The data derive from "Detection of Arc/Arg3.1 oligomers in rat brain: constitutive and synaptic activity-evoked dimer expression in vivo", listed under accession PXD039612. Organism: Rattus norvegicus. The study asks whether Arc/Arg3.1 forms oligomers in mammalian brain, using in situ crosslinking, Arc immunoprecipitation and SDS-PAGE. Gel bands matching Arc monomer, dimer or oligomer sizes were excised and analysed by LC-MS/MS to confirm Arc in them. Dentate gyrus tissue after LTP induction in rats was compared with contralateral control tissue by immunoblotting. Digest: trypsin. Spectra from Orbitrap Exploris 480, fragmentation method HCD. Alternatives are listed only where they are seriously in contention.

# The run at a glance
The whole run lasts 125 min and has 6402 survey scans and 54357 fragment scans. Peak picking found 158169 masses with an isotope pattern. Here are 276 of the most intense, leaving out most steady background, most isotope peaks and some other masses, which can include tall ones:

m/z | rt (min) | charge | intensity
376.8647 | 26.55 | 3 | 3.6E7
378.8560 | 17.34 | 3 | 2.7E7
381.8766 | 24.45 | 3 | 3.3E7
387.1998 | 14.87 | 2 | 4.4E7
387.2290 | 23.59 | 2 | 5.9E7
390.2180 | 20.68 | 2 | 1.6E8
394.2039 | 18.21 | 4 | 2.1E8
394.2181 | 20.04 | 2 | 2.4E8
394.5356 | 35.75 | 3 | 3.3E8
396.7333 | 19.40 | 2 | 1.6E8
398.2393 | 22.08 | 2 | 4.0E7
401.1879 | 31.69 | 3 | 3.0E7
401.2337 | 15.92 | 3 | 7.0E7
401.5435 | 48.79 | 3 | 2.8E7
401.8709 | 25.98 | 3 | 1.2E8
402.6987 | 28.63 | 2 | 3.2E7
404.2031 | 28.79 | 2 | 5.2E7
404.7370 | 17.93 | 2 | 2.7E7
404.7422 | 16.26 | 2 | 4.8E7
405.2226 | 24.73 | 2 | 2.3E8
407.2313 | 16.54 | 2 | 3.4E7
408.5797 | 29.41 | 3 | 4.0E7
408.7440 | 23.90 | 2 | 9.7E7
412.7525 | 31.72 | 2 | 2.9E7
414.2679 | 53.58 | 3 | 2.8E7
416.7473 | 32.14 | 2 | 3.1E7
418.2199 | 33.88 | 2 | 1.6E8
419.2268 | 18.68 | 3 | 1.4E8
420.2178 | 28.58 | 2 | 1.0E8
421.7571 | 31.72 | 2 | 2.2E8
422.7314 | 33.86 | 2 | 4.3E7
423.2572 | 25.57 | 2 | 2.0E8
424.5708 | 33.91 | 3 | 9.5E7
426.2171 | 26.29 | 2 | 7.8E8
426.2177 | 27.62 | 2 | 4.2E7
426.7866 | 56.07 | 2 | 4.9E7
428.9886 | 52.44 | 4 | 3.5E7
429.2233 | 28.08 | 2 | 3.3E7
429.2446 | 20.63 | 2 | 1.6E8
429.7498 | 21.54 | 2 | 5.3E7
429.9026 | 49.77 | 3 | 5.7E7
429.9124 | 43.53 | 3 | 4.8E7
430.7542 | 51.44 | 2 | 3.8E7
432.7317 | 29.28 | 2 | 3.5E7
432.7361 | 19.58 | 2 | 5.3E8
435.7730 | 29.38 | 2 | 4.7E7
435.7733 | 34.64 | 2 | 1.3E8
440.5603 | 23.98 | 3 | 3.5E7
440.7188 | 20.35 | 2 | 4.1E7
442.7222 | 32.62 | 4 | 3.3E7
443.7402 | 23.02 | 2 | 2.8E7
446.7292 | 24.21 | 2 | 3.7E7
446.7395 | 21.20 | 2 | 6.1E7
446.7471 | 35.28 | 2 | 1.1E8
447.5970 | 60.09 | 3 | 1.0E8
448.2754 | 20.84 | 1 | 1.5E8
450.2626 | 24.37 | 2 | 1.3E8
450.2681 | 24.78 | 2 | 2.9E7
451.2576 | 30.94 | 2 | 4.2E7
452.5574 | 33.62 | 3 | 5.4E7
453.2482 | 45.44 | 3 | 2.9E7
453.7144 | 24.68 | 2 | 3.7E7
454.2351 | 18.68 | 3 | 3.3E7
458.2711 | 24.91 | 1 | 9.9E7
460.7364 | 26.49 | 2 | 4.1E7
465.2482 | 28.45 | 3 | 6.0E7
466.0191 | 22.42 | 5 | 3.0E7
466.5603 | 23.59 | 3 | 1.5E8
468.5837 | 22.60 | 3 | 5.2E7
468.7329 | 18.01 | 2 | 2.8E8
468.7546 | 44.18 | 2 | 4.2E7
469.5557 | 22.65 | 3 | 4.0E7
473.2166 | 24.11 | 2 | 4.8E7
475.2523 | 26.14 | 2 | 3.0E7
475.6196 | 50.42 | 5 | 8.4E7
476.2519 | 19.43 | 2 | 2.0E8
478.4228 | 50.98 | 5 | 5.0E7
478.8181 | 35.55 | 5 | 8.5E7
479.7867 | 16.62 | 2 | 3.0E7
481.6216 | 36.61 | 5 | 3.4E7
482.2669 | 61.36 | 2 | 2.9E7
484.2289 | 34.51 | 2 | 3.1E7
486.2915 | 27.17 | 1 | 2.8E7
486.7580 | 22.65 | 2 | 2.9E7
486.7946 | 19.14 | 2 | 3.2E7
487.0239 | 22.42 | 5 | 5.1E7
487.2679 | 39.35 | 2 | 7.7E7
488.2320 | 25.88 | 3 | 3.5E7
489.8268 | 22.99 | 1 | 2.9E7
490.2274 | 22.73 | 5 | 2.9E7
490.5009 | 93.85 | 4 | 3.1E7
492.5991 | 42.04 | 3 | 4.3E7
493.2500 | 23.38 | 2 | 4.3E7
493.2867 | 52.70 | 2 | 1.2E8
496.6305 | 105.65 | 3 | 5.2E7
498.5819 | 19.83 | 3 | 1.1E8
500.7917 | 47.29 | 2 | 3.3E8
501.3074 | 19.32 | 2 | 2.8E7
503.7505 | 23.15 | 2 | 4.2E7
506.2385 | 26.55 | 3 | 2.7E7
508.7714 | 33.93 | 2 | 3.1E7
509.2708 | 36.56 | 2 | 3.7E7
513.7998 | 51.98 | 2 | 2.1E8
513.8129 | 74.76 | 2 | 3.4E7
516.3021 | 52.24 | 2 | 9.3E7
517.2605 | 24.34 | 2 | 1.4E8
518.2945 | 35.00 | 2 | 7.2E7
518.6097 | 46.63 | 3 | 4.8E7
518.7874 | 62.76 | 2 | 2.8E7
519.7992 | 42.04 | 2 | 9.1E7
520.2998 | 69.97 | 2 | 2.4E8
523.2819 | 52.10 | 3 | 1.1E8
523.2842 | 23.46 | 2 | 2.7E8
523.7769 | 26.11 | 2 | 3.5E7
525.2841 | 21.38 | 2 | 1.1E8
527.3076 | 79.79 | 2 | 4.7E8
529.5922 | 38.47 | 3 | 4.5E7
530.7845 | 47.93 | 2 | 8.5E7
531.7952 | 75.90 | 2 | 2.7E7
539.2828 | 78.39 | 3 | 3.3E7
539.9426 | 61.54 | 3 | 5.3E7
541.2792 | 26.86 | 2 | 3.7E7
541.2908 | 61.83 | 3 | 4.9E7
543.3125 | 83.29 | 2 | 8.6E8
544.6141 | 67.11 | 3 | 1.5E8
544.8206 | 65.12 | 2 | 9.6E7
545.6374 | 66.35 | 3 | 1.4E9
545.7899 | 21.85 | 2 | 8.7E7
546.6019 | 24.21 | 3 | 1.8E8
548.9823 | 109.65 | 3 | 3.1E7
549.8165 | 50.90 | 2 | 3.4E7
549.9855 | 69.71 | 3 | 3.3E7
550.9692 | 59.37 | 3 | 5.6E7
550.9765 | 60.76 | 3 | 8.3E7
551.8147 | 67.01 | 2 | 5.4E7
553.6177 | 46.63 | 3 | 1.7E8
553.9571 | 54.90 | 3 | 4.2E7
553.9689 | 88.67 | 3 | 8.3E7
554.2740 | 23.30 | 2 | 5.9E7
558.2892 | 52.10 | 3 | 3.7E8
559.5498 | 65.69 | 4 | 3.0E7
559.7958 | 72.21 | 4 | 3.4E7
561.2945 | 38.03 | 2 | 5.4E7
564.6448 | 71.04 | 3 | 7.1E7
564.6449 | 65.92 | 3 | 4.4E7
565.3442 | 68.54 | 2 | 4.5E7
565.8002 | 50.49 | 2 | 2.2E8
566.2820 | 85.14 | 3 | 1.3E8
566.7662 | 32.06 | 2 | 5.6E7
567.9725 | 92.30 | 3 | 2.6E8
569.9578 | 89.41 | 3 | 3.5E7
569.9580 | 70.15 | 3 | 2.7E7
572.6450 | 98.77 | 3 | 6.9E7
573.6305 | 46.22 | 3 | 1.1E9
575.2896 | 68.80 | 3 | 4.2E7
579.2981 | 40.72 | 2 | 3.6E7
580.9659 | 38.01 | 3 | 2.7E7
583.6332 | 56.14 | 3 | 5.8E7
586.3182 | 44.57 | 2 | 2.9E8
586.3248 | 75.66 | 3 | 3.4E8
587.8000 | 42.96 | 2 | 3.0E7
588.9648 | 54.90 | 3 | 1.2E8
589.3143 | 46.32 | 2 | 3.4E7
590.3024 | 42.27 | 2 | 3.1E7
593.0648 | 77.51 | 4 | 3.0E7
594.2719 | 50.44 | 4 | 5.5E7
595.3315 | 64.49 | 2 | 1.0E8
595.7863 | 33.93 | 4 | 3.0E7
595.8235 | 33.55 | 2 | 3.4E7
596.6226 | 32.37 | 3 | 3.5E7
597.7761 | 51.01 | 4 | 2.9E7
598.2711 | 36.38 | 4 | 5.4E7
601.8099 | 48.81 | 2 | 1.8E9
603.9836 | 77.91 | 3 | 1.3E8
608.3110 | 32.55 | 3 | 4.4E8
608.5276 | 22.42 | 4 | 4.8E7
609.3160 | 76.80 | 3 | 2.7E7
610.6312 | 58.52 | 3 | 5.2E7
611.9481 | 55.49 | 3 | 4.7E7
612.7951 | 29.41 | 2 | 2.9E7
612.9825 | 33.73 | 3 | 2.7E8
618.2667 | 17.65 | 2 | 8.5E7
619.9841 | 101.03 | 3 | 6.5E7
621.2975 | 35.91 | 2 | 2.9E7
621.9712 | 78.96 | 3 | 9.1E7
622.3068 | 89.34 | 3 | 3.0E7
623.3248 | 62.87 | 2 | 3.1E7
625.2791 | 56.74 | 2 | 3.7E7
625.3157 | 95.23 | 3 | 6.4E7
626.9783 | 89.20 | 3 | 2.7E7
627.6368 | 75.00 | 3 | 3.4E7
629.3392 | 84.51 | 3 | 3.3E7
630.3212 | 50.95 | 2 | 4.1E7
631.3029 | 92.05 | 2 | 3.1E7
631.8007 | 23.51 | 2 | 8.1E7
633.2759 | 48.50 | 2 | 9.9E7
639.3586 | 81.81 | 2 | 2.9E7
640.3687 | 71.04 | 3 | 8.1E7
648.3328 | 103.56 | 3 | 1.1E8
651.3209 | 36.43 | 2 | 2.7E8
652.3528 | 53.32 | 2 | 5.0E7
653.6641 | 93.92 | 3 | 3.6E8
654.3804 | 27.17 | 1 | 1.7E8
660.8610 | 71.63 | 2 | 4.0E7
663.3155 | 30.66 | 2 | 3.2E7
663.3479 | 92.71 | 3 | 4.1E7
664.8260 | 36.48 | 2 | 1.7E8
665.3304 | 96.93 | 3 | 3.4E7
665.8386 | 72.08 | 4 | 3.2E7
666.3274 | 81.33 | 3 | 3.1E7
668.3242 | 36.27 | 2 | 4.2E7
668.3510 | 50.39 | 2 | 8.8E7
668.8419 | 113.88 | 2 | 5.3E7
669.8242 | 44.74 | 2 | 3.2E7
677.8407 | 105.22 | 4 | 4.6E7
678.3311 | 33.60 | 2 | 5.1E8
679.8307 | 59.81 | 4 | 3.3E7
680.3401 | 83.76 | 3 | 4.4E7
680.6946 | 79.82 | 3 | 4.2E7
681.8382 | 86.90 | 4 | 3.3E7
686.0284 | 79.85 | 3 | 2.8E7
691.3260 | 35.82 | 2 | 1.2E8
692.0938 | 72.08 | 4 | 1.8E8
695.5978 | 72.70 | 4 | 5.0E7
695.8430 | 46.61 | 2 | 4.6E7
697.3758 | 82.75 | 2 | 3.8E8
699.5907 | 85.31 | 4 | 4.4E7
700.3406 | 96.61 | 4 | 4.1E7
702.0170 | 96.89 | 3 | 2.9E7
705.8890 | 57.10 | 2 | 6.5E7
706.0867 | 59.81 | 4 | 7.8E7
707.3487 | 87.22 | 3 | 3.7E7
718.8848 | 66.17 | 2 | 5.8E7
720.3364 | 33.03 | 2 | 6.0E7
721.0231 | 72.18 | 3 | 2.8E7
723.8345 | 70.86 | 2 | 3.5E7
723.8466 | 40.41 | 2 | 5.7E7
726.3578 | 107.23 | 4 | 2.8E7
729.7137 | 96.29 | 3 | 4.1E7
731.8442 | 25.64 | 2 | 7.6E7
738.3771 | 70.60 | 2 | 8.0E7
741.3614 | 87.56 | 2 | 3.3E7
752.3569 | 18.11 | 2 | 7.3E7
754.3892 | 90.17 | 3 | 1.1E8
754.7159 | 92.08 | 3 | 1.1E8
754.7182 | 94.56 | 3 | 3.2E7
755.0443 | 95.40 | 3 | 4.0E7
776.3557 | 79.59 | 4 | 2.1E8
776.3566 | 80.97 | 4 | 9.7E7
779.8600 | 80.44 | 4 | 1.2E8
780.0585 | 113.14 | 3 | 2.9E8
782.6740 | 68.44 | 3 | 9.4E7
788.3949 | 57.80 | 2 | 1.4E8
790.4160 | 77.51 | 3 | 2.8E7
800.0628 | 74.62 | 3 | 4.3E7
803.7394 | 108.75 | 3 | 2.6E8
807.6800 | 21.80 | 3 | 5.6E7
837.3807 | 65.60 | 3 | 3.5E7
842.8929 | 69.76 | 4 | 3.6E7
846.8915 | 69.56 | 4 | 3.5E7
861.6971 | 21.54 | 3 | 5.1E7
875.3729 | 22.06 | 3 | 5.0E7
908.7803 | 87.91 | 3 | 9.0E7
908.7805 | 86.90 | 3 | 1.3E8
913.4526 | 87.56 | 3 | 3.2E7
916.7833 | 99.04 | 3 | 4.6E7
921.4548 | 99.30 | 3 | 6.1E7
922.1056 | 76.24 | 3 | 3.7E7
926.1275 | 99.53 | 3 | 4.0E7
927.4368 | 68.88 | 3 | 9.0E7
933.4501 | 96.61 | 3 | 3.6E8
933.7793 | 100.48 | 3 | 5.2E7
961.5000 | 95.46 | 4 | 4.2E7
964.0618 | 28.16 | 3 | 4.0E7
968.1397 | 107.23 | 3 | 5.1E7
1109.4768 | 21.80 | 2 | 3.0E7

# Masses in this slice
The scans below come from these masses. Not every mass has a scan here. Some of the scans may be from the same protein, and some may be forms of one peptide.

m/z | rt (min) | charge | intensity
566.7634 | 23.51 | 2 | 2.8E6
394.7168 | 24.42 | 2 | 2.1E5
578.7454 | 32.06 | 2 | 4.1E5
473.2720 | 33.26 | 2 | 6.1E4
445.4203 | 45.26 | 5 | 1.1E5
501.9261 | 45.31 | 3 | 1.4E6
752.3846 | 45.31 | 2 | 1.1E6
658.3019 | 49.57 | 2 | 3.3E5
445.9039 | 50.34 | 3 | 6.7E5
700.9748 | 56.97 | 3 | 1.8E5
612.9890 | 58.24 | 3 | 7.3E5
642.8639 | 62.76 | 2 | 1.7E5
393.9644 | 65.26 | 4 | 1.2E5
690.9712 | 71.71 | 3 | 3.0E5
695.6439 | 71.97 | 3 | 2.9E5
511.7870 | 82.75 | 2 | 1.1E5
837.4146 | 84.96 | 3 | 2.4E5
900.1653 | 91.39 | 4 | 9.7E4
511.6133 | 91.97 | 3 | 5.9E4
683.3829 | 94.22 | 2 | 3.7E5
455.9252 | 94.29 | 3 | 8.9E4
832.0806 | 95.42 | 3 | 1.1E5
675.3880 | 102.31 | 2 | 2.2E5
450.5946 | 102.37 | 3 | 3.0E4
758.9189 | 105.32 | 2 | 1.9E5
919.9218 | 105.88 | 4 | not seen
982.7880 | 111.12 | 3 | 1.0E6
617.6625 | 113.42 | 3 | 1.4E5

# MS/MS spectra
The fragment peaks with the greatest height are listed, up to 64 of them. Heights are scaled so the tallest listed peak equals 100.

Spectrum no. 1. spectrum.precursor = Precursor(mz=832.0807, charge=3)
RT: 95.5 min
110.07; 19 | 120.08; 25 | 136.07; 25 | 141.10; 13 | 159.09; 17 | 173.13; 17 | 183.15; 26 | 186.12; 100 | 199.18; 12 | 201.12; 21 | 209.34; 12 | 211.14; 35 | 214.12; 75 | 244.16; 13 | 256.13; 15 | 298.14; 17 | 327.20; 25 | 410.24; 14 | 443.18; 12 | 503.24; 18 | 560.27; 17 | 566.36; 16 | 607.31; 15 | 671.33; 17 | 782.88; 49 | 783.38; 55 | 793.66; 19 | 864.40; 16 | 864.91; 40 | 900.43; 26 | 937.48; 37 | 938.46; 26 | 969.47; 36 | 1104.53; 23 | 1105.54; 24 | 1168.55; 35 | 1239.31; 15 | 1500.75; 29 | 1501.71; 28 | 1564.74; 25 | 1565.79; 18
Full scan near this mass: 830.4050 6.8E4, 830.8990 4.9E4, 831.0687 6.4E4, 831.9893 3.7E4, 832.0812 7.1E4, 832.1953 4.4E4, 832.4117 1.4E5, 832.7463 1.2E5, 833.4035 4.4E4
Suggested sequence: NVITEPIYPEAVHMFAVNM[Oxidation]FR
Confidence in the match: 85%
Other possibilities: NVITEPIYPEAVHM[Oxidation]FAVNMFR (5%)
These differ only in where the modification sits.
From: Serine/threonine-protein phosphatase 2A 56 kDa regulatory subunit (Ppp2r5c, A0A8I6A0C3)
Fragment ions for the first candidate:
- 186.12: a2
- 214.12: b2
- 783.38: y13++ 13C
- 782.88: y13++
- 969.47: y16++
- 211.14: internal PI
- 1168.55: y9
- 1500.75: y13-CH4SO
- 183.15: internal PI-CO
- 900.43: y7
- 136.07: imm(Y)
- 120.08: imm(F)
- 1564.74: y13
- 327.20: b3
- 110.07: imm(H)
- 298.14: internal PEA
- 864.40: y14++
- 410.24: b4-H2O

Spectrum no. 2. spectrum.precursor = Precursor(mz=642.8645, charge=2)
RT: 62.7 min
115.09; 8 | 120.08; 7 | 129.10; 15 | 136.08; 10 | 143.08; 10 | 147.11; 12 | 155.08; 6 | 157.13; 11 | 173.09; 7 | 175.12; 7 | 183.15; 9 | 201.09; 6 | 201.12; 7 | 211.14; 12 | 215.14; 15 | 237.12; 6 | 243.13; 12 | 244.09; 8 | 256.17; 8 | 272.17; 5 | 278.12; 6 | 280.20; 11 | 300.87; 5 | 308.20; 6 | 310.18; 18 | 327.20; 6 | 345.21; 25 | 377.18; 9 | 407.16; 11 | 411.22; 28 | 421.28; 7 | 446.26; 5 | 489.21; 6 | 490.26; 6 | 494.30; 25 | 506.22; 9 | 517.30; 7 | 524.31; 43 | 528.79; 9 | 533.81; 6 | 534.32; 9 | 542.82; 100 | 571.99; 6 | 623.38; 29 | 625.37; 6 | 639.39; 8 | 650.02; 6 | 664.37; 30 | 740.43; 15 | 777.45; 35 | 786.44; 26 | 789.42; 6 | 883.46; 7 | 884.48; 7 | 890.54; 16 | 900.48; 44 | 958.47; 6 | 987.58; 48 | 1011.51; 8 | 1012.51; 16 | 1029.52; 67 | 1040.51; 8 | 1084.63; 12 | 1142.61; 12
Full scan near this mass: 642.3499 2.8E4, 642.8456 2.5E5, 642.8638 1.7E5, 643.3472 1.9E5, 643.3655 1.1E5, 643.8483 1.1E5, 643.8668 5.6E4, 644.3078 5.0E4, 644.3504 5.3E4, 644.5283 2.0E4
Suggested sequence: EAPPIIFATPTK
Confidence in the match: 99%
Other possibilities: none close
From: Cytochrome c oxidase subunit 7A2-like, mitochondrial (Cox7a2l_predicted, A6H9M3)
Fragment ions:
- 542.82: y10++
- 987.58: y9
- 777.45: y7
- 664.37: y6
- 345.21: y3
- 494.30: y9++
- 890.54: y8
- 129.10: y1-H2O
- 147.11: y1
- 1084.63: y10
- 534.32: y10-NH3++
- 377.18: b4-H2O
- 639.39: internal PPIIFA
- 120.08: imm(F)
- 517.30: y5
- 173.09: a2
- 421.28: internal PPII
- 201.09: b2
- 533.81: y10-H2O++
- 308.20: internal PPI
- 490.26: b5-H2O
- 327.20: y3-H2O
- 446.26: y4
Probably co-isolated: AAIENYVLTYK, charge 2, m/z 642.85; its peaks: b2 143.08, b3 256.17, y2 310.18, y3 411.22, y4 524.31, y5 623.38, y6 786.44, y7 900.48, y8 1029.52, y9 1142.61

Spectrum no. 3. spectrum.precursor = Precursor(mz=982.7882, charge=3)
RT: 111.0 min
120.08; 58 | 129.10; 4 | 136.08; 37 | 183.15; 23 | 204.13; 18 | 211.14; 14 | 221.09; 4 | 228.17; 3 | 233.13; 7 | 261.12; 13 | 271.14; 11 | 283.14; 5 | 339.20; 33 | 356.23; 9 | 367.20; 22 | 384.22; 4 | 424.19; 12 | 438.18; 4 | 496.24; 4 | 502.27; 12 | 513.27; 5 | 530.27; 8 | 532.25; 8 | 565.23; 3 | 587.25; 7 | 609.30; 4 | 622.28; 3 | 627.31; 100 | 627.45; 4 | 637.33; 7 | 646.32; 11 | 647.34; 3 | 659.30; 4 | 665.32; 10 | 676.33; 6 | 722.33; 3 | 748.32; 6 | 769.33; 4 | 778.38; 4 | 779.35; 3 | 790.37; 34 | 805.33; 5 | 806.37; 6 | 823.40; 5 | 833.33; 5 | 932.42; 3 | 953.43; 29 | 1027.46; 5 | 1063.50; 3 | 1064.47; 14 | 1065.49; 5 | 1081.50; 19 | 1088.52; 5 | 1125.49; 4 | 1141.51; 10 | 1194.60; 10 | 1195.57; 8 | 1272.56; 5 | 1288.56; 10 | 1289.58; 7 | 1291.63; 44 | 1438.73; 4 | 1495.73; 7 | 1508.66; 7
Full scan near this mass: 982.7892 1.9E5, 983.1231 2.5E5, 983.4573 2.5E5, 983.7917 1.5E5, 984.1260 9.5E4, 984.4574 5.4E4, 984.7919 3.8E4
Suggested sequence: VGNIEYFGM[Oxidation]GGFYGFPLQYYPYYGK
Confidence in the match: 99%
Other possibilities: none close
From: Sodium/potassium-transporting ATPase subunit beta-1 (Atp1b1, P07340)
Fragment ions:
- 627.31: y5
- 120.08: imm(F)
- 1291.63: y10
- 136.08: imm(Y)
- 790.37: y6
- 339.20: internal PLQ
- 953.43: y7
- 183.15: internal PL-CO
- 367.20: y3
- 1081.50: y8
- 204.13: y2
- 211.14: internal PL
- 1064.47: y8-NH3
- 261.12: internal YP
- 424.19: internal YYP
- 502.27: internal PLQY
- 271.14: b3
- 646.32: y10++
- 1288.56: b12
- 1141.51: b11
- 356.23: a4
- 530.27: y4
- 233.13: internal YP-CO
- 1495.73: y12
- 587.25: internal YYPY
- 1508.66: b14
- 806.37: b7-NH3
- 676.33: b6
- 513.27: b5
- 823.40: b7
- 1027.46: b9
- 659.30: b6-NH3
- 221.09: internal YG
- 496.24: b5-NH3
- 384.22: b4
- 129.10: a2

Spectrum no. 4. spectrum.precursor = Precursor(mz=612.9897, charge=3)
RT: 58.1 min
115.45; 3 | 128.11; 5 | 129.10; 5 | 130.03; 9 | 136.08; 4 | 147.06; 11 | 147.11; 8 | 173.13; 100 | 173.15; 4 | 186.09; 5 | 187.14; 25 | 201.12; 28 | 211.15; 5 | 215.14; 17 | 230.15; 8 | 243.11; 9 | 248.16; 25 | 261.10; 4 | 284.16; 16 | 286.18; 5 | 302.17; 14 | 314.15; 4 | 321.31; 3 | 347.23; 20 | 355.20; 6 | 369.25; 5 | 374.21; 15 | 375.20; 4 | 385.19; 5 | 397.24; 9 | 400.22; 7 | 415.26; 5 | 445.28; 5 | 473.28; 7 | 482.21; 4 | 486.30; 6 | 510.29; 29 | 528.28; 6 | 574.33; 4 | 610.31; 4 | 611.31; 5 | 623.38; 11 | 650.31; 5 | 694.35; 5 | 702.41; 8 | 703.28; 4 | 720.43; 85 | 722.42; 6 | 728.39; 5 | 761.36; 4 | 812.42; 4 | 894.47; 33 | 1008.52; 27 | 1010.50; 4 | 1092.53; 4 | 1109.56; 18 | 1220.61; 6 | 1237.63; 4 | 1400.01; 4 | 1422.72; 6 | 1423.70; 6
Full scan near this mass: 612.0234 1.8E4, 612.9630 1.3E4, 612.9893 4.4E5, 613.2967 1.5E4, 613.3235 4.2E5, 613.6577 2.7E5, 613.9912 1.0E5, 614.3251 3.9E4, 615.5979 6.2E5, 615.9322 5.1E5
Suggested sequence: SITIANQTNC[Propionamide]PLYVTK
Confidence in the match: 90%
Other possibilities: none close
From: Dihydropyrimidinase-related protein 2 (Dpysl2, P47942)
Fragment ions:
- 173.13: a2
- 720.43: y6
- 894.47: y7
- 510.29: y4
- 201.12: b2
- 1008.52: y8
- 187.14: internal IT-CO
- 248.16: y2
- 347.23: y3
- 1109.56: y9
- 215.14: internal IT
- 284.16: b3-H2O
- 374.21: internal PLY
- 302.17: b3
- 623.38: y5
- 243.11: internal NQ
- 397.24: b4-H2O
- 702.41: y6-H2O
- 147.11: y1
- 230.15: y2-H2O
- 400.22: internal TIAN
- 1220.61: y10-NH3
- 486.30: b5
- 211.15: internal PL
- 728.39: b7
- 415.26: b4
- 286.18: internal TIA
- 129.10: y1-H2O
- 385.19: internal C[Propionamide]PL
- 186.09: internal AN
- 136.08: imm(Y)
- 1092.53: y9-NH3
- 314.15: internal ANQ
- 1237.63: y10
- 610.31: y10-H2O++

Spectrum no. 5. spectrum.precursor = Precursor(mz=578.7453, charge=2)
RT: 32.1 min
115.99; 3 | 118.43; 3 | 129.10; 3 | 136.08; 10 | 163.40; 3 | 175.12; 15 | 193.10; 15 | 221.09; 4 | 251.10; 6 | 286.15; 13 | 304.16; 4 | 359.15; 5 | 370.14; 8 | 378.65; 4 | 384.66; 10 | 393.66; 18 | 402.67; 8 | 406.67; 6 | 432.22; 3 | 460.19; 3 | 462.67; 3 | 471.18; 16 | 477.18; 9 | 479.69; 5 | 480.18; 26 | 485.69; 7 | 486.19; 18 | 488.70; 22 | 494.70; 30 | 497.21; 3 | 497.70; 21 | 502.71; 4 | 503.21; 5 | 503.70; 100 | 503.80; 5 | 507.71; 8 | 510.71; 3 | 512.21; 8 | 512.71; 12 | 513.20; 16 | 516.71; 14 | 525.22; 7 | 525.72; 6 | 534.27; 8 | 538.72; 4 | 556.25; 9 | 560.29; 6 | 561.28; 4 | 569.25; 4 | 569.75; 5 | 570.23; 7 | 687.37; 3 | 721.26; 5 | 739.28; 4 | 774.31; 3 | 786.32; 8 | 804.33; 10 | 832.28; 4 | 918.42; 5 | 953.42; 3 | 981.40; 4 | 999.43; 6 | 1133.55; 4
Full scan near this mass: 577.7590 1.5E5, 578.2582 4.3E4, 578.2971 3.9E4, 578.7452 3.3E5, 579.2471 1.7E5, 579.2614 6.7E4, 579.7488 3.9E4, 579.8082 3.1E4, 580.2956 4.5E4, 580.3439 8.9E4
Suggested sequence: not identified

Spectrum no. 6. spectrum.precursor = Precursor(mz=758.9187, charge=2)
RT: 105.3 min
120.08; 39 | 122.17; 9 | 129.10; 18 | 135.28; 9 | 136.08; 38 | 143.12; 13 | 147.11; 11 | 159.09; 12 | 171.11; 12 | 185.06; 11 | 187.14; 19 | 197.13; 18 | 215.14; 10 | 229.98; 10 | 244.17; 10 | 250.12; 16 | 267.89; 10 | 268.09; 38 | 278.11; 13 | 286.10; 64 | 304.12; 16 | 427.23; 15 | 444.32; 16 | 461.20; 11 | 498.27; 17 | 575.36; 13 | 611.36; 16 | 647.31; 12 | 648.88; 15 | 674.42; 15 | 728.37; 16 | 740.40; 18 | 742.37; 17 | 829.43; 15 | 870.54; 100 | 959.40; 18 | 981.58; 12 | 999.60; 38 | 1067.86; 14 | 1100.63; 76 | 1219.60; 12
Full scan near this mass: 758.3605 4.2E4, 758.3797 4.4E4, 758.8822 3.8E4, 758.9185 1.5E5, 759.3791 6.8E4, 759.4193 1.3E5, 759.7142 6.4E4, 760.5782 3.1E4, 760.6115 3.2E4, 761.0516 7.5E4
Suggested sequence: DSTLTEPVVMALLK
Confidence in the match: 99%
Other possibilities: none close
From: Serine/threonine-protein phosphatase 2A 56 kDa regulatory subunit (Ppp2r5c, A0A8I6A0C3)
Fragment ions:
- 870.54: y8
- 1100.63: y10
- 286.10: b3-H2O
- 999.60: y9
- 187.14: internal TL-CO
- 129.10: y1-H2O
- 197.13: internal PV
- 498.27: internal PVVMA
- 444.32: y4
- 611.36: internal PVVMAL
- 304.12: b3
- 674.42: y6
- 648.88: y12-H2O++
- 575.36: y5
- 981.58: y9-H2O
- 147.11: y1
- 185.06: b2-H2O
- 215.14: internal TL

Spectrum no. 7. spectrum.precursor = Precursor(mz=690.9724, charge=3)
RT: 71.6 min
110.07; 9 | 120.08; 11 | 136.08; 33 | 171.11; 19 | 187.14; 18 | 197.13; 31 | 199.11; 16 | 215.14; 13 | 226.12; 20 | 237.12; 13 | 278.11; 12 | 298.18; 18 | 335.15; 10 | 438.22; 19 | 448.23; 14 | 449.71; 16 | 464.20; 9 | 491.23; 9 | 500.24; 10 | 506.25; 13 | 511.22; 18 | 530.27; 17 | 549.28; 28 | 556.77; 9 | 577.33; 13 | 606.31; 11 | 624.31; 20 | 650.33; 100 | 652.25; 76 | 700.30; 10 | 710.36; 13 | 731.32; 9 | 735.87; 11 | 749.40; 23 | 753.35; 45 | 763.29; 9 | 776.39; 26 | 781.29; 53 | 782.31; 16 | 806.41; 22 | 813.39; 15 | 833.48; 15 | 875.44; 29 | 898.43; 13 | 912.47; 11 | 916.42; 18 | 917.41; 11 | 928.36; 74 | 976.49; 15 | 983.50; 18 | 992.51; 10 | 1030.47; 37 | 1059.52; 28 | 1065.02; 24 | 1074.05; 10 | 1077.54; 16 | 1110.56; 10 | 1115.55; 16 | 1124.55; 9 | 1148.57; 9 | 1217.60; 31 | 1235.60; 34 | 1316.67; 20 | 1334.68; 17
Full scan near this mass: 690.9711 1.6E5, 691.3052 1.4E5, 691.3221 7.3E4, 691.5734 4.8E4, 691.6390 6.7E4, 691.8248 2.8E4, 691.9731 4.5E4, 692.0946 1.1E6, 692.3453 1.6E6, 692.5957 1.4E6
Suggested sequence: THNSALEYNIFEGMEC[Carbamidomethyl]R
Confidence in the match: 99%
Other possibilities: none close
From: Dihydropyrimidinase-related protein 2 (Dpysl2, P47942)
Fragment ions:
- 652.25: y5
- 928.36: y7
- 781.29: y6
- 753.35: b7
- 1030.47: b9
- 136.08: imm(Y)
- 624.31: b6
- 511.22: b5
- 916.42: b8
- 449.71: b8-H2O++
- 120.08: imm(F)
- 606.31: b6-H2O
- 335.15: y2
- 464.20: y3
- 763.29: y6-H2O
- 110.07: imm(H)

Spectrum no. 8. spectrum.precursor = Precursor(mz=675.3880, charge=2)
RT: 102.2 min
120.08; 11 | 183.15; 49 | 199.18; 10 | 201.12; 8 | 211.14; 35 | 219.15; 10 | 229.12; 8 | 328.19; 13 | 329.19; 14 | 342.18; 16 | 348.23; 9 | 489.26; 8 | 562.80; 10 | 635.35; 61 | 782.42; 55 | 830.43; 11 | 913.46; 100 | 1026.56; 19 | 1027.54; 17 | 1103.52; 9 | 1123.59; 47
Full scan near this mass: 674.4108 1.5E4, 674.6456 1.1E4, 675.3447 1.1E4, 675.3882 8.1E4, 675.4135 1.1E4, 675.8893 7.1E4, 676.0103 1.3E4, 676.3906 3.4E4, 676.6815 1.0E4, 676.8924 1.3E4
Suggested sequence: ILPIMFPSLYR
Confidence in the match: 99%
Other possibilities: none close
From: Serine/threonine-protein phosphatase 2A 56 kDa regulatory subunit (Ppp2r5c, A0A8I6A0C3)
Fragment ions:
- 913.46: y7
- 635.35: y5
- 782.42: y6
- 183.15: internal LP-CO
- 1123.59: y9
- 211.14: internal LP
- 1026.56: y8
- 342.18: internal PIM
- 120.08: imm(F)
- 199.18: a2
- 489.26: internal PIMF
- 201.12: internal SL

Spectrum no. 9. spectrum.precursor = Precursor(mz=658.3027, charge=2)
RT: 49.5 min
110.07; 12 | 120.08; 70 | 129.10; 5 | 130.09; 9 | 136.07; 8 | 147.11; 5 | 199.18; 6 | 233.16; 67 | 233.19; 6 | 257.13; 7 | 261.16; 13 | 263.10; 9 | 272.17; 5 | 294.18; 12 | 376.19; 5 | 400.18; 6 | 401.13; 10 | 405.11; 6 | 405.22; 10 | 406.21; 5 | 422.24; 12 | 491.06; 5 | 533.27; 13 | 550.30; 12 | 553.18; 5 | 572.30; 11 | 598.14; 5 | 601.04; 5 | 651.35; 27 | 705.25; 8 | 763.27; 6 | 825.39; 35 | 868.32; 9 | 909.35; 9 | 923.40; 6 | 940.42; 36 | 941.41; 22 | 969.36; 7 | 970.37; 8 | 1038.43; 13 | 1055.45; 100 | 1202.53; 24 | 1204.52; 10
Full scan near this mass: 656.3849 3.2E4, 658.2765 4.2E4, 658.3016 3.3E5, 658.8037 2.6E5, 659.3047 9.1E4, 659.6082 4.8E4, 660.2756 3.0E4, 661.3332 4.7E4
Suggested sequence: LFDDC[Propionamide]TQQFK
Confidence in the match: 90%
Other possibilities: none close
From: Serine/threonine-protein phosphatase 2A 56 kDa regulatory subunit (Ppp2r5c, A0A8I6A0C3)
Fragment ions:
- 1055.45: y8
- 120.08: imm(F)
- 233.16: a2
- 940.42: y7
- 825.39: y6
- 651.35: y5
- 1202.53: y9
- 1038.43: y8-NH3
- 533.27: y4-NH3
- 261.16: b2
- 294.18: y2
- 550.30: y4
- 422.24: y3
- 405.22: y3-NH3
- 263.10: internal FD
- 130.09: y1-NH3
- 257.13: internal QQ
- 923.40: y7-NH3
- 405.11: internal DDC[Propionamide]
- 129.10: y1-H2O
- 147.11: y1
- 376.19: b3

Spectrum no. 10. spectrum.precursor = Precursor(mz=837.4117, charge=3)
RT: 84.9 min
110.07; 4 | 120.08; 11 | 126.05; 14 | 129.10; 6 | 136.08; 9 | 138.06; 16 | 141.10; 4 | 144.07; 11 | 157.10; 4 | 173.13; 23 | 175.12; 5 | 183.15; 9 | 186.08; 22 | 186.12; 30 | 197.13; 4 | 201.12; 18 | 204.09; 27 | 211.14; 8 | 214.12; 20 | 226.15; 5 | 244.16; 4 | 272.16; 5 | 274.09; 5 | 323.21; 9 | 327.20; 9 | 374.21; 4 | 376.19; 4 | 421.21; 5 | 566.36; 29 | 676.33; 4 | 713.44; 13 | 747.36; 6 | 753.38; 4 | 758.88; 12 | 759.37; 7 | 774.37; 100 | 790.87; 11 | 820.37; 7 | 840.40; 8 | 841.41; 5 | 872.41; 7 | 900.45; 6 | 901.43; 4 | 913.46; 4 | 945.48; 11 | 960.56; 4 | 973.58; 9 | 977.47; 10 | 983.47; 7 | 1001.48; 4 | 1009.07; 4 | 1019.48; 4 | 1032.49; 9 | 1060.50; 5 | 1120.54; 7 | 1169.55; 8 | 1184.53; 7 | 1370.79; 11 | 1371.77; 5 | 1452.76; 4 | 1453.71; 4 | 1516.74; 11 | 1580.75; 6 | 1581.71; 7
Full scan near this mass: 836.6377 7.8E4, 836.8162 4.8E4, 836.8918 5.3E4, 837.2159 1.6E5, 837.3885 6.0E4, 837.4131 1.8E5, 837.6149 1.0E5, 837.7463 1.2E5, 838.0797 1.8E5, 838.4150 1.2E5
Relative to scan 1, the neutral mass is about 15.99 Da heavier. Recurring here: that scan's b2, b3 and y7. Moved by the same mass, divided by the ion's charge: scan 1's y9 to 1184.53, y13 to 1580.75, y13++ to 790.87, y14++ to 872.41, y16++ to 977.47.
Suggested sequence: NVITEPIYPEAVHM[Oxidation]FAVNM[Oxidation]FR
Confidence in the match: 90%
Other possibilities: none close
From: Serine/threonine-protein phosphatase 2A 56 kDa regulatory subunit (Ppp2r5c, A0A8I6A0C3)
Fragment ions:
- 186.12: a2
- 214.12: b2
- 790.87: y13++
- 945.48: y16-CH4SO++
- 120.08: imm(F)
- 1516.74: y13-CH4SO
- 977.47: y16++
- 136.08: imm(Y)
- 327.20: b3
- 1184.53: y9
- 983.47: y8-CH4SO
- 1120.54: y9-CH4SO
- 872.41: y14++
- 900.45: y7
- 1580.75: y13
- 175.12: y1
- 913.46: b8-NH3
- 110.07: imm(H)
- 753.38: y6
- 374.21: internal PIY

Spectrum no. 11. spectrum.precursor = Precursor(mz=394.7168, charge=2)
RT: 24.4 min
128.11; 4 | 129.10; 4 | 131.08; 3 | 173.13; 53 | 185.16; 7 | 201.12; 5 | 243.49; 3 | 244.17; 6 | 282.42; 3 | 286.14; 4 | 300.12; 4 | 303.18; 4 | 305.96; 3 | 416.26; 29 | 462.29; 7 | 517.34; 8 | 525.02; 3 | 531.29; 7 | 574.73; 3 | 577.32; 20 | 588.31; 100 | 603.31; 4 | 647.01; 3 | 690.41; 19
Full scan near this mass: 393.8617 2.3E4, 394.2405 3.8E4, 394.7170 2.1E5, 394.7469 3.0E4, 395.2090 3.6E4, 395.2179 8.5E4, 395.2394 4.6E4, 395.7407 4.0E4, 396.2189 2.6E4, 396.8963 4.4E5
Suggested sequence: SIGDLGAR
Confidence in the match: 99%
Other possibilities: none close
From: Methylthioribose-1-phosphate isomerase (Mri1, Q5HZE4)
Fragment ions:
- 588.31: y6
- 173.13: a2
- 416.26: y4
- 531.29: y5
- 201.12: b2
- 303.18: y3
- 286.14: y6-NH3++

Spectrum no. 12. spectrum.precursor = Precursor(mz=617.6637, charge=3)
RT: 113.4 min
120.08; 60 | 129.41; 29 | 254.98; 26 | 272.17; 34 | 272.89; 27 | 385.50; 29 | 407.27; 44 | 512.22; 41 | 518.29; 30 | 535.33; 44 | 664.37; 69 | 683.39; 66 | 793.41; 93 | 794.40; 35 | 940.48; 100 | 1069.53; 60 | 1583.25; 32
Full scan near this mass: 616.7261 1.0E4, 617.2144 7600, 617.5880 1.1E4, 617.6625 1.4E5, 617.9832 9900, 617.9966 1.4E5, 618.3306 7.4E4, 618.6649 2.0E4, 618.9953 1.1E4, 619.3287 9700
Suggested sequence: WLLAAAGVEFEEQFLK
Confidence in the match: 90%
Other possibilities: none close
From: Glutathione S-transferase alpha-3 (Gsta3, P04904)
Fragment ions:
- 940.48: y7
- 793.41: y6
- 664.37: y5
- 683.39: b7
- 120.08: imm(F)
- 1069.53: y8
- 535.33: y4
- 407.27: y3
- 272.17: a2

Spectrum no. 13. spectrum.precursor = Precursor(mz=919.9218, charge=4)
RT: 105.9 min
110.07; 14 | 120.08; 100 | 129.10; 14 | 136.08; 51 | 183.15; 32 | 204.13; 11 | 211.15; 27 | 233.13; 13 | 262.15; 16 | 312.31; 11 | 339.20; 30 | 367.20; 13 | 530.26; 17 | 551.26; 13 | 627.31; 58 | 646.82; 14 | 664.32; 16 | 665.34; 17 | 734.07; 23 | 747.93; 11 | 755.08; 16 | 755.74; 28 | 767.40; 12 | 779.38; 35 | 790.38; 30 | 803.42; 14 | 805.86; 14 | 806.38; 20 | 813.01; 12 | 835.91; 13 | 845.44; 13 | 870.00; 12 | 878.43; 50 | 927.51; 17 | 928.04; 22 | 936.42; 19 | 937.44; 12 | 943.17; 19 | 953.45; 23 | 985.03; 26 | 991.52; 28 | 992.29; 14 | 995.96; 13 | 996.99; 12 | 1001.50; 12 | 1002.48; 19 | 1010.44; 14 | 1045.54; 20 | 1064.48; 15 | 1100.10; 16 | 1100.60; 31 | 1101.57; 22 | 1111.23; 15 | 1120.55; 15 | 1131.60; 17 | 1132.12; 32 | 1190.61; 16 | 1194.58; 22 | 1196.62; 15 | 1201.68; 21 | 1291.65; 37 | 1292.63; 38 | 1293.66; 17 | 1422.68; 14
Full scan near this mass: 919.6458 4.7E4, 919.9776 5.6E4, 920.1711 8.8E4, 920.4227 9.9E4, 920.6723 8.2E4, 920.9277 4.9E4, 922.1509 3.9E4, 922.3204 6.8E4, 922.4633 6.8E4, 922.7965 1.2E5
Relative to scan 3, this peptide measures about 730.32 Da heavier. The peaks in common include scan 3's y2, y3, y4, y5, y6, y7 and y10.
Suggested sequence: DEDKDKVGNIEYFGM[Oxidation]GGFYGFPLQYYPYYGK
Confidence in the match: 90%
Other possibilities: none close
From: Sodium/potassium-transporting ATPase subunit beta-1 (Atp1b1, P07340)
Fragment ions:
- 120.08: imm(F)
- 627.31: y5
- 136.08: imm(Y)
- 1291.65: y10
- 339.20: internal PLQ
- 790.38: y6
- 953.45: y7
- 1194.58: y9
- 936.42: b17++
- 530.26: y4
- 1064.48: y8-NH3
- 129.10: y1-H2O
- 805.86: b14++
- 367.20: y3
- 204.13: y2

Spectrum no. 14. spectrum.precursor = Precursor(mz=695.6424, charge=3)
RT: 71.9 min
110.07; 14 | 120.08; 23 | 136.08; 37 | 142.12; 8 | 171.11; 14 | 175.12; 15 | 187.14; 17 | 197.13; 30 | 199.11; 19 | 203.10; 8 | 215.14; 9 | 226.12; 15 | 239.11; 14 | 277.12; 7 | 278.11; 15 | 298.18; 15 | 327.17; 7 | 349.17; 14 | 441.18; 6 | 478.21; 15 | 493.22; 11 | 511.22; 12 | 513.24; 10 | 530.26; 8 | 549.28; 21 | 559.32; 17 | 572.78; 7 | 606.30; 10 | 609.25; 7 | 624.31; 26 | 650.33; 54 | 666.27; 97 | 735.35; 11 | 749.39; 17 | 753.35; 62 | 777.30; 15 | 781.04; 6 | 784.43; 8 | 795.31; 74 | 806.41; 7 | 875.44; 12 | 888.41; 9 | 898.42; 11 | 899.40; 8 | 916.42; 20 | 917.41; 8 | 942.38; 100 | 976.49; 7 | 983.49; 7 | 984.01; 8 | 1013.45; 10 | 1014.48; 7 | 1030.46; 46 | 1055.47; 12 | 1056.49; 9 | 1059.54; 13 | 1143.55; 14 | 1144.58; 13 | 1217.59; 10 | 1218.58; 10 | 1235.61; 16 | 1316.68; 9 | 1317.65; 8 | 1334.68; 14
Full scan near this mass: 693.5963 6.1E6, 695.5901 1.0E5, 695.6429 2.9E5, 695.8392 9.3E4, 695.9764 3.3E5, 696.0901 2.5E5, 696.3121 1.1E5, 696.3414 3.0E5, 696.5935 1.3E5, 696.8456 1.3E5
Compared with scan 7, the neutral mass is about 14.01 Da heavier. The peaks in common include scan 7's b5, b6, b7, b8 and b9. Shifted by that mass: that scan's y2 to 349.17, y3 to 478.21, y5 to 666.27, y6 to 795.31, y7 to 942.38.
Suggested sequence: THNSALEYNIFEGMEC[Propionamide]R
Confidence in the match: 90%
Other possibilities: none close
From: Dihydropyrimidinase-related protein 2 (Dpysl2, P47942)
Fragment ions:
- 942.38: y7
- 666.27: y5
- 795.31: y6
- 753.35: b7
- 1030.46: b9
- 136.08: imm(Y)
- 624.31: b6
- 120.08: imm(F)
- 916.42: b8
- 278.11: internal YN
- 175.12: y1
- 777.30: y6-H2O
- 478.21: y3
- 239.11: b2
- 110.07: imm(H)
- 349.17: y2
- 1143.55: b10
- 511.22: b5
- 1055.47: y8
- 898.42: b8-H2O
- 735.35: b7-H2O
- 493.22: b5-H2O
- 606.30: b6-H2O
- 1013.45: b9-NH3
- 899.40: b8-NH3
- 609.25: y4
- 277.12: internal FE

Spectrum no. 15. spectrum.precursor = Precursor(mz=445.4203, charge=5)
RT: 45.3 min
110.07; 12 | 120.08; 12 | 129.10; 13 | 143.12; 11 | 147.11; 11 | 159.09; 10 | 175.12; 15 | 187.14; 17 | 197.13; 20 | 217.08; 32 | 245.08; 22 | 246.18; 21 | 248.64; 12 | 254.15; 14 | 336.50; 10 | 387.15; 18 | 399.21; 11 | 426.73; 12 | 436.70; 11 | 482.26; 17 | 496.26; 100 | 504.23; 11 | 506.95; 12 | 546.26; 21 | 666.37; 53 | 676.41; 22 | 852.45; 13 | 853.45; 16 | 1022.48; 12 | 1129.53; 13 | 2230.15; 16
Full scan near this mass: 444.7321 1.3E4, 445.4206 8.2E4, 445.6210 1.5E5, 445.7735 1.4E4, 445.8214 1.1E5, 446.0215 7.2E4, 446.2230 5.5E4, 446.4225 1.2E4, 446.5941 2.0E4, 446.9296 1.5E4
Suggested sequence: DEAAVAAGHHPDSLWGLPHSR
Confidence in the match: 90%
Other possibilities: none close
From: Torsin-1A-interacting protein 1 (Tor1aip1, Q5PQX1)
Fragment ions:
- 496.26: y4
- 666.37: y6
- 217.08: a2
- 245.08: b2
- 387.15: b4
- 175.12: y1
- 852.45: y7
- 248.64: y4++
- 110.07: imm(H)
- 426.73: y7++
- 399.21: y3
- 159.09: imm(W)

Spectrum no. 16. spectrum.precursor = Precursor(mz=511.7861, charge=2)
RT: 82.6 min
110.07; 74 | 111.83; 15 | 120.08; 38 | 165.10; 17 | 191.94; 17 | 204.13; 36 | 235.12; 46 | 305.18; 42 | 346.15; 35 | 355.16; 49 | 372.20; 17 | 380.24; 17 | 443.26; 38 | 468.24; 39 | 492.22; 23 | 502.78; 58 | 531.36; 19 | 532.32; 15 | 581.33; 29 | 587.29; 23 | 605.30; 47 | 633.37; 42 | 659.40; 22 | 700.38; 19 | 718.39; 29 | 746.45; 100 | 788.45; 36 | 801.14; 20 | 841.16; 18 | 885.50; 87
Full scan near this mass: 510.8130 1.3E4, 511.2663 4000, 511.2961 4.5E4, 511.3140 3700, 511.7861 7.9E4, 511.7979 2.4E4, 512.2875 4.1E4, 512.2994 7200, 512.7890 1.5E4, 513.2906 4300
Suggested sequence: HPQELLASK
Confidence in the match: 99%
Other possibilities: none close
From: Carboxylic ester hydrolase (Ces2j, D3ZP14)
Fragment ions:
- 885.50: y8
- 110.07: imm(H)
- 502.78: parent-H2O++
- 355.16: internal PQE
- 605.30: b5
- 235.12: b2
- 305.18: y3
- 468.24: internal PQEL
- 443.26: y8++
- 788.45: y7
- 346.15: b3-NH3
- 581.33: internal PQELL
- 718.39: b6
- 492.22: b4
- 587.29: b5-H2O
- 700.38: b6-H2O

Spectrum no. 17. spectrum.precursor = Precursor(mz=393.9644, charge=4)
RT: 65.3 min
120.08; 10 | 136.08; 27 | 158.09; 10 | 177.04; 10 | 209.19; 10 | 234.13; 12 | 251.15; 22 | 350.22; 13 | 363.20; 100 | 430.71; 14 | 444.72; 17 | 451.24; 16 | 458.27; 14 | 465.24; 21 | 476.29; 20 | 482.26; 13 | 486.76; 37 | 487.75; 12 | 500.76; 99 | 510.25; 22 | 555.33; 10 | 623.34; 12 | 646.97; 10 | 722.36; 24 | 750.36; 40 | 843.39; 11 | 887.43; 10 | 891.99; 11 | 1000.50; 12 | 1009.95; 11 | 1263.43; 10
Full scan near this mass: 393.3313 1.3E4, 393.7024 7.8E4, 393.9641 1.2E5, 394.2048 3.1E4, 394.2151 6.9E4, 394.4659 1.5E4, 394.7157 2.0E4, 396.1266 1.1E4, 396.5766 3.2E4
Suggested sequence: LHVFMPGFAPLTSR
Confidence in the match: 40%
Other possibilities: another sequence or form (60%)
Fragment ions:
- 363.20: y3
- 500.76: b9++
- 251.15: b2
- 465.24: b8++
- 476.29: y4
- 458.27: y4-H2O
- 350.22: b3
- 1000.50: b9
- 120.08: imm(F)
- 555.33: y5-H2O
- 158.09: y1-NH3

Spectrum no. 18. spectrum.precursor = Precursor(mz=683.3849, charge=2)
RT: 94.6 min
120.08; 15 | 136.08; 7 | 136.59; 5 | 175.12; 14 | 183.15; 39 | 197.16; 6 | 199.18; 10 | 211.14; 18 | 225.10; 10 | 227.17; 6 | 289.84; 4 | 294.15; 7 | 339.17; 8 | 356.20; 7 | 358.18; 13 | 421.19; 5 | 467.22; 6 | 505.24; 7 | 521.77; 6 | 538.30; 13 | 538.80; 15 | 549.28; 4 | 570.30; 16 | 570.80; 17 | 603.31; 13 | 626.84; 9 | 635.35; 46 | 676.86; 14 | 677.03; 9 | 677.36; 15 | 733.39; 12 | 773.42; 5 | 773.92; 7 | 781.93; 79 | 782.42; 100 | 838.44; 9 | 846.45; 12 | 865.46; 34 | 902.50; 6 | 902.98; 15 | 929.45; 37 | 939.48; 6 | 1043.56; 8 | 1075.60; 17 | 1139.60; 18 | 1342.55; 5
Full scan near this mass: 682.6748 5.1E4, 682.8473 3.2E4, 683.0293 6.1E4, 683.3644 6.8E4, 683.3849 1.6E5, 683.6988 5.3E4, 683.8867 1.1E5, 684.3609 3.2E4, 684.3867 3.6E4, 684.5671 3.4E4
Compared with scan 8, the neutral mass is about 15.99 Da heavier. Shared peaks include that scan's y5 and y6. Moved by the same mass: that scan's y7 to 929.45, y9 to 1139.60.
Suggested sequence: ILPIM[Oxidation]FPSLYR
Confidence in the match: 99%
Other possibilities: none close
From: Serine/threonine-protein phosphatase 2A 56 kDa regulatory subunit (Ppp2r5c, A0A8I6A0C3)
Fragment ions:
- 782.42: y6
- 635.35: y5
- 183.15: internal LP-CO
- 929.45: y7
- 865.46: y7-CH4SO
- 1139.60: y9
- 211.14: internal LP
- 570.80: y9++ 13C
- 1075.60: y9-CH4SO
- 570.30: y9++
- 120.08: imm(F)
- 175.12: y1
- 358.18: internal PIM[Oxidation]
- 538.30: y4
- 199.18: a2
- 626.84: y10++
- 136.08: imm(Y)
- 227.17: b2
- 521.77: y8++

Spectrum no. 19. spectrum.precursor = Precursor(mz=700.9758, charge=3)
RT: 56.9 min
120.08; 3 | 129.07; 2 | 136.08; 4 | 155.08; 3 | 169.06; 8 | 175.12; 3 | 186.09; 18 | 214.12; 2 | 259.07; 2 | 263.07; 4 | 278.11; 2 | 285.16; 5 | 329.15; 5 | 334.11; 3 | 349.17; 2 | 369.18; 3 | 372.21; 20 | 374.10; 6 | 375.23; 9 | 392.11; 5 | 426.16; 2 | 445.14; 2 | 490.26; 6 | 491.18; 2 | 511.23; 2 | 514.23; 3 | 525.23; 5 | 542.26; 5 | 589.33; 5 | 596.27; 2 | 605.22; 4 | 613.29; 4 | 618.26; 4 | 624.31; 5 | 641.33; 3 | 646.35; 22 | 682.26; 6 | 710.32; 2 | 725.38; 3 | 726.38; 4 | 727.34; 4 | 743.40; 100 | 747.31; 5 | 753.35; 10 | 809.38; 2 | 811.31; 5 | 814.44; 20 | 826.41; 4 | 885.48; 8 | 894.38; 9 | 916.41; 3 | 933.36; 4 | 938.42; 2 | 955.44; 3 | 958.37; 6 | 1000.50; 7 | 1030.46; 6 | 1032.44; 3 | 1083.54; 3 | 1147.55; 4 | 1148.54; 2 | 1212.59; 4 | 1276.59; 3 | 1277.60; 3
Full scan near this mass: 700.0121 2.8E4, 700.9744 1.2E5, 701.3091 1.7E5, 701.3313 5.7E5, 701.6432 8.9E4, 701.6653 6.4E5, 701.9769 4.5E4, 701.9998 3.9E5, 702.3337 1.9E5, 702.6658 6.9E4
Suggested sequence: THNSALEYNIFEGM[Oxidation]EC[Propionamide]R
Confidence in the match: 40%
Other possibilities: another sequence or form (60%)
From: Dihydropyrimidinase-related protein 2 (Dpysl2, P47942), if the peptide is right
Fragment ions:
- 753.35: b7
- 894.38: y7-CH4SO
- 958.37: y7
- 682.26: y5
- 1030.46: b9
- 747.31: y6-CH4SO
- 811.31: y6
- 624.31: b6
- 136.08: imm(Y)
- 916.41: b8
- 120.08: imm(F)
- 175.12: y1
- 710.32: b12++
- 511.23: b5
- 349.17: y2

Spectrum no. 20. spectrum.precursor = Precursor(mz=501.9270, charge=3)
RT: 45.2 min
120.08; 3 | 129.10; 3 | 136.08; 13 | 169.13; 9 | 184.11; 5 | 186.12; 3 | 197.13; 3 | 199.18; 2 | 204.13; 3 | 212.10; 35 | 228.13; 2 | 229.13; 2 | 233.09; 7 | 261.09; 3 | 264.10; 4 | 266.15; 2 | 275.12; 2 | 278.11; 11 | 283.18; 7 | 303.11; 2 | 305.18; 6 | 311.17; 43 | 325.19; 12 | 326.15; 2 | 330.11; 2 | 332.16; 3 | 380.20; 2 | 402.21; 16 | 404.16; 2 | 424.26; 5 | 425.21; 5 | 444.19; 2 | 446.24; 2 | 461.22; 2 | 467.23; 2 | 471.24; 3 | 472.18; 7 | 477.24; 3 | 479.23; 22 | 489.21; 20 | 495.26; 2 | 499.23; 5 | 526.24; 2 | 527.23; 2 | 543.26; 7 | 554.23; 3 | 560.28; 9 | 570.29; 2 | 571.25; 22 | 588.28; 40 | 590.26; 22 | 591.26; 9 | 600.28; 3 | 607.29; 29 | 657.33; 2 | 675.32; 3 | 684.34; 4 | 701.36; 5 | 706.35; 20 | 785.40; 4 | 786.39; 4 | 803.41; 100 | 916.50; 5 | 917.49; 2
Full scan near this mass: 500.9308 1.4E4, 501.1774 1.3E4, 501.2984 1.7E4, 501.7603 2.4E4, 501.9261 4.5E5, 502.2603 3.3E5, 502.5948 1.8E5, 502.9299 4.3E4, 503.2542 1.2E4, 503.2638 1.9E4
Suggested sequence: YNPNVLPVQC[Propionamide]TGK
Confidence in the match: 90%
Other possibilities: none close
From: Sodium/potassium-transporting ATPase subunit beta-1 (Atp1b1, P07340)
Fragment ions:
- 803.41: y7
- 311.17: internal PNV
- 588.28: b5
- 212.10: internal NP
- 607.29: y5
- 479.23: y4
- 571.25: b5-NH3
- 590.26: y5-NH3
- 706.35: y6
- 489.21: b4
- 402.21: y7++
- 136.08: imm(Y)
- 325.19: internal PVQ
- 278.11: b2
- 560.28: a5
- 169.13: internal PV-CO
- 472.18: b4-NH3
- 305.18: y3
- 701.36: b6
- 499.23: internal PVQC[Propionamide]
- 425.21: internal NPNV
- 916.50: y8
- 184.11: internal NP-CO
- 424.26: internal PNVL
- 786.39: y7-NH3
- 785.40: y7-H2O
- 261.09: b2-NH3
- 197.13: internal PV
- 129.10: y1-H2O
- 600.28: internal PVQC[Propionamide]T
- 186.12: y2-H2O
- 204.13: y2
- 461.22: y4-H2O
- 303.11: internal QC[Propionamide]
- 404.16: internal QC[Propionamide]T
- 326.15: internal NPN
- 228.13: internal VQ

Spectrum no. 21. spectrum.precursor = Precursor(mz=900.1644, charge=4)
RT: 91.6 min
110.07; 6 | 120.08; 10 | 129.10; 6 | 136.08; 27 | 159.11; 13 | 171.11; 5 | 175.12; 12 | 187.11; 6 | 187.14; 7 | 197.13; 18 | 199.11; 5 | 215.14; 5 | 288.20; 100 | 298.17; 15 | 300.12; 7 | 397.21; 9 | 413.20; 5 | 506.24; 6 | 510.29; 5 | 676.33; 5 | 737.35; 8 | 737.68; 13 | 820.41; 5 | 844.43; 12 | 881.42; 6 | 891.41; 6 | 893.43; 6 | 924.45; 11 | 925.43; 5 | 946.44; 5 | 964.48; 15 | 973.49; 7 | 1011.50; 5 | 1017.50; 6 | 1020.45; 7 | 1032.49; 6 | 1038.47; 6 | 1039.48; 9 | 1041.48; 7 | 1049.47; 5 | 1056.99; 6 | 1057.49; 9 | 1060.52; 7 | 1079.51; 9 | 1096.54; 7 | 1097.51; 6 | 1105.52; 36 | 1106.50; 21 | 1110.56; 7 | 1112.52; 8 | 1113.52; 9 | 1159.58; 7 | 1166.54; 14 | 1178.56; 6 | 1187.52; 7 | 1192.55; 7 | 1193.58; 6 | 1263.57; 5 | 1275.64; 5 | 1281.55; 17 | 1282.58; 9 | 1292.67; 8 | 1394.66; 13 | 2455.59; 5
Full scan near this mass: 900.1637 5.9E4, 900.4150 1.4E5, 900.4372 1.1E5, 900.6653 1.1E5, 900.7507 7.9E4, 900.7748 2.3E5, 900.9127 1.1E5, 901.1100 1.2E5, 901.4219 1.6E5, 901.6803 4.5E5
Suggested sequence: no peptide assigned

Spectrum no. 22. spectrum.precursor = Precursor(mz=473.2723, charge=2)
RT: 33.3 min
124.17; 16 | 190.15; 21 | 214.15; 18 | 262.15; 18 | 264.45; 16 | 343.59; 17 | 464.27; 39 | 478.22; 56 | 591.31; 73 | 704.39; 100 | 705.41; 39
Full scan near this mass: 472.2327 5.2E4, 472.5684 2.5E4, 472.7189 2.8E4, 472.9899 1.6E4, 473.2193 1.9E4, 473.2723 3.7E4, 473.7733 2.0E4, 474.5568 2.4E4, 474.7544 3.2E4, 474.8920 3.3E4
Suggested sequence: QLLLSESR
Confidence in the match: 99%
Other possibilities: none close
From: Peptide-N(4)-(N-acetyl-beta-glucosaminyl)asparagine amidase (Ngly1, Q5XI55)
Fragment ions:
- 704.39: y6
- 591.31: y5
- 478.22: y4
- 464.27: parent-H2O++
- 262.15: y2
- 214.15: a2

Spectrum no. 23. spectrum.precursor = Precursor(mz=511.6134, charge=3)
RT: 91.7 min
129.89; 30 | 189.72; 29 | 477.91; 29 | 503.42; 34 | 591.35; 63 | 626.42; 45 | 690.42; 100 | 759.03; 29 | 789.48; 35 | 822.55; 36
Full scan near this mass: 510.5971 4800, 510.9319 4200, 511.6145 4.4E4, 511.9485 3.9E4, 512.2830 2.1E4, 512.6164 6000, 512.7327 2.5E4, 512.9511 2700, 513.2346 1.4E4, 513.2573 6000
Suggested sequence: DSTLTEPVVM[Oxidation]ALLK
Confidence in the match: 60%
Other possibilities: another sequence or form (40%)
From: Serine/threonine-protein phosphatase 2A 56 kDa regulatory subunit (Ppp2r5c, A0A8I6A0C3), if the peptide is right
Fragment ions:
- 690.42: y6
- 591.35: y5
- 626.42: y6-CH4SO
- 822.55: y8-CH4SO
- 789.48: y7

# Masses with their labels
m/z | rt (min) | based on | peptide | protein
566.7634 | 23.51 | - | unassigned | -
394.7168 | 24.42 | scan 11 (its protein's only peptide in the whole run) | SIGDLGAR | Mri1 (rests on one peptide)
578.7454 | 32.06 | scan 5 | unassigned | -
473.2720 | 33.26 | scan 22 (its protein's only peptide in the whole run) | QLLLSESR | Ngly1 (rests on one peptide)
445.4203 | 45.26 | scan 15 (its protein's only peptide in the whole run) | DEAAVAAGHHPDSLWGLPHSR | Tor1aip1 (rests on one peptide)
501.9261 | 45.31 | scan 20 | YNPNVLPVQC[Propionamide]TGK | Atp1b1
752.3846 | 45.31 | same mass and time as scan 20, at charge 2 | YNPNVLPVQC[Propionamide]TGK | Atp1b1
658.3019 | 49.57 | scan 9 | LFDDC[Propionamide]TQQFK | Ppp2r5c
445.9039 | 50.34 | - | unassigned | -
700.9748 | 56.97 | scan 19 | THNSALEYNIFEGM[Oxidation]EC[Propionamide]R (only a guess) | Dpysl2, if the peptide is right
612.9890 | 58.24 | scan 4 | SITIANQTNC[Propionamide]PLYVTK | Dpysl2
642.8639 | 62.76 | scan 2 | EAPPIIFATPTK | Cytochrome c oxidase subunit 7A2-like, mitochondrial (A6H9M3)
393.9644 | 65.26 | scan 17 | LHVFMPGFAPLTSR (only a guess) | -
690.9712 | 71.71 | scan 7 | THNSALEYNIFEGMEC[Carbamidomethyl]R | Dpysl2
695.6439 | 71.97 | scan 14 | THNSALEYNIFEGMEC[Propionamide]R | Dpysl2
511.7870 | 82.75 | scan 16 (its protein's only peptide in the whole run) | HPQELLASK | Ces2j (rests on one peptide)
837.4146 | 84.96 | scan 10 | NVITEPIYPEAVHM[Oxidation]FAVNM[Oxidation]FR | Ppp2r5c
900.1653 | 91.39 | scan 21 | unassigned | -
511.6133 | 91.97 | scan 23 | DSTLTEPVVM[Oxidation]ALLK (uncertain) | Ppp2r5c, if the peptide is right
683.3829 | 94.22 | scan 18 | ILPIM[Oxidation]FPSLYR | Ppp2r5c
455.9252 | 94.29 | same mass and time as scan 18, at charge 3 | ILPIM[Oxidation]FPSLYR | Ppp2r5c
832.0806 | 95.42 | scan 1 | NVITEPIYPEAVHMFAVNM[Oxidation]FR (site uncertain) | Ppp2r5c
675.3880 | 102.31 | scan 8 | ILPIMFPSLYR | Ppp2r5c
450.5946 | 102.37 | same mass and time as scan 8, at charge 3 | ILPIMFPSLYR | Ppp2r5c
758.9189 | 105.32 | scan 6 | DSTLTEPVVMALLK | Ppp2r5c
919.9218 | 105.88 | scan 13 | DEDKDKVGNIEYFGM[Oxidation]GGFYGFPLQYYPYYGK | Atp1b1
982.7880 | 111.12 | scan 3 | VGNIEYFGM[Oxidation]GGFYGFPLQYYPYYGK | Atp1b1
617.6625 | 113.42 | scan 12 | WLLAAAGVEFEEQFLK | Gsta3

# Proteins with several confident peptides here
- Scans 1, 6, 8, 9, 10 and 18: 4 peptides of Serine/threonine-protein phosphatase 2A 56 kDa regulatory subunit (Ppp2r5c, A0A8I6A0C3). These scans cover residues 85-105, 278-291, 366-376 and 404-413 of its 524 residues. Scan 23 may belong here too.
- Scans 3, 13 and 20: 3 peptides of Sodium/potassium-transporting ATPase subunit beta-1 (Atp1b1, P07340). These scans cover residues 205-217 and 219-249 of its 304 residues.
- Scans 4, 7 and 14: 2 peptides of Dihydropyrimidinase-related protein 2 (Dpysl2, P47942). These scans cover residues 239-254 and 424-440 of its 572 residues. Scan 19 may belong here too.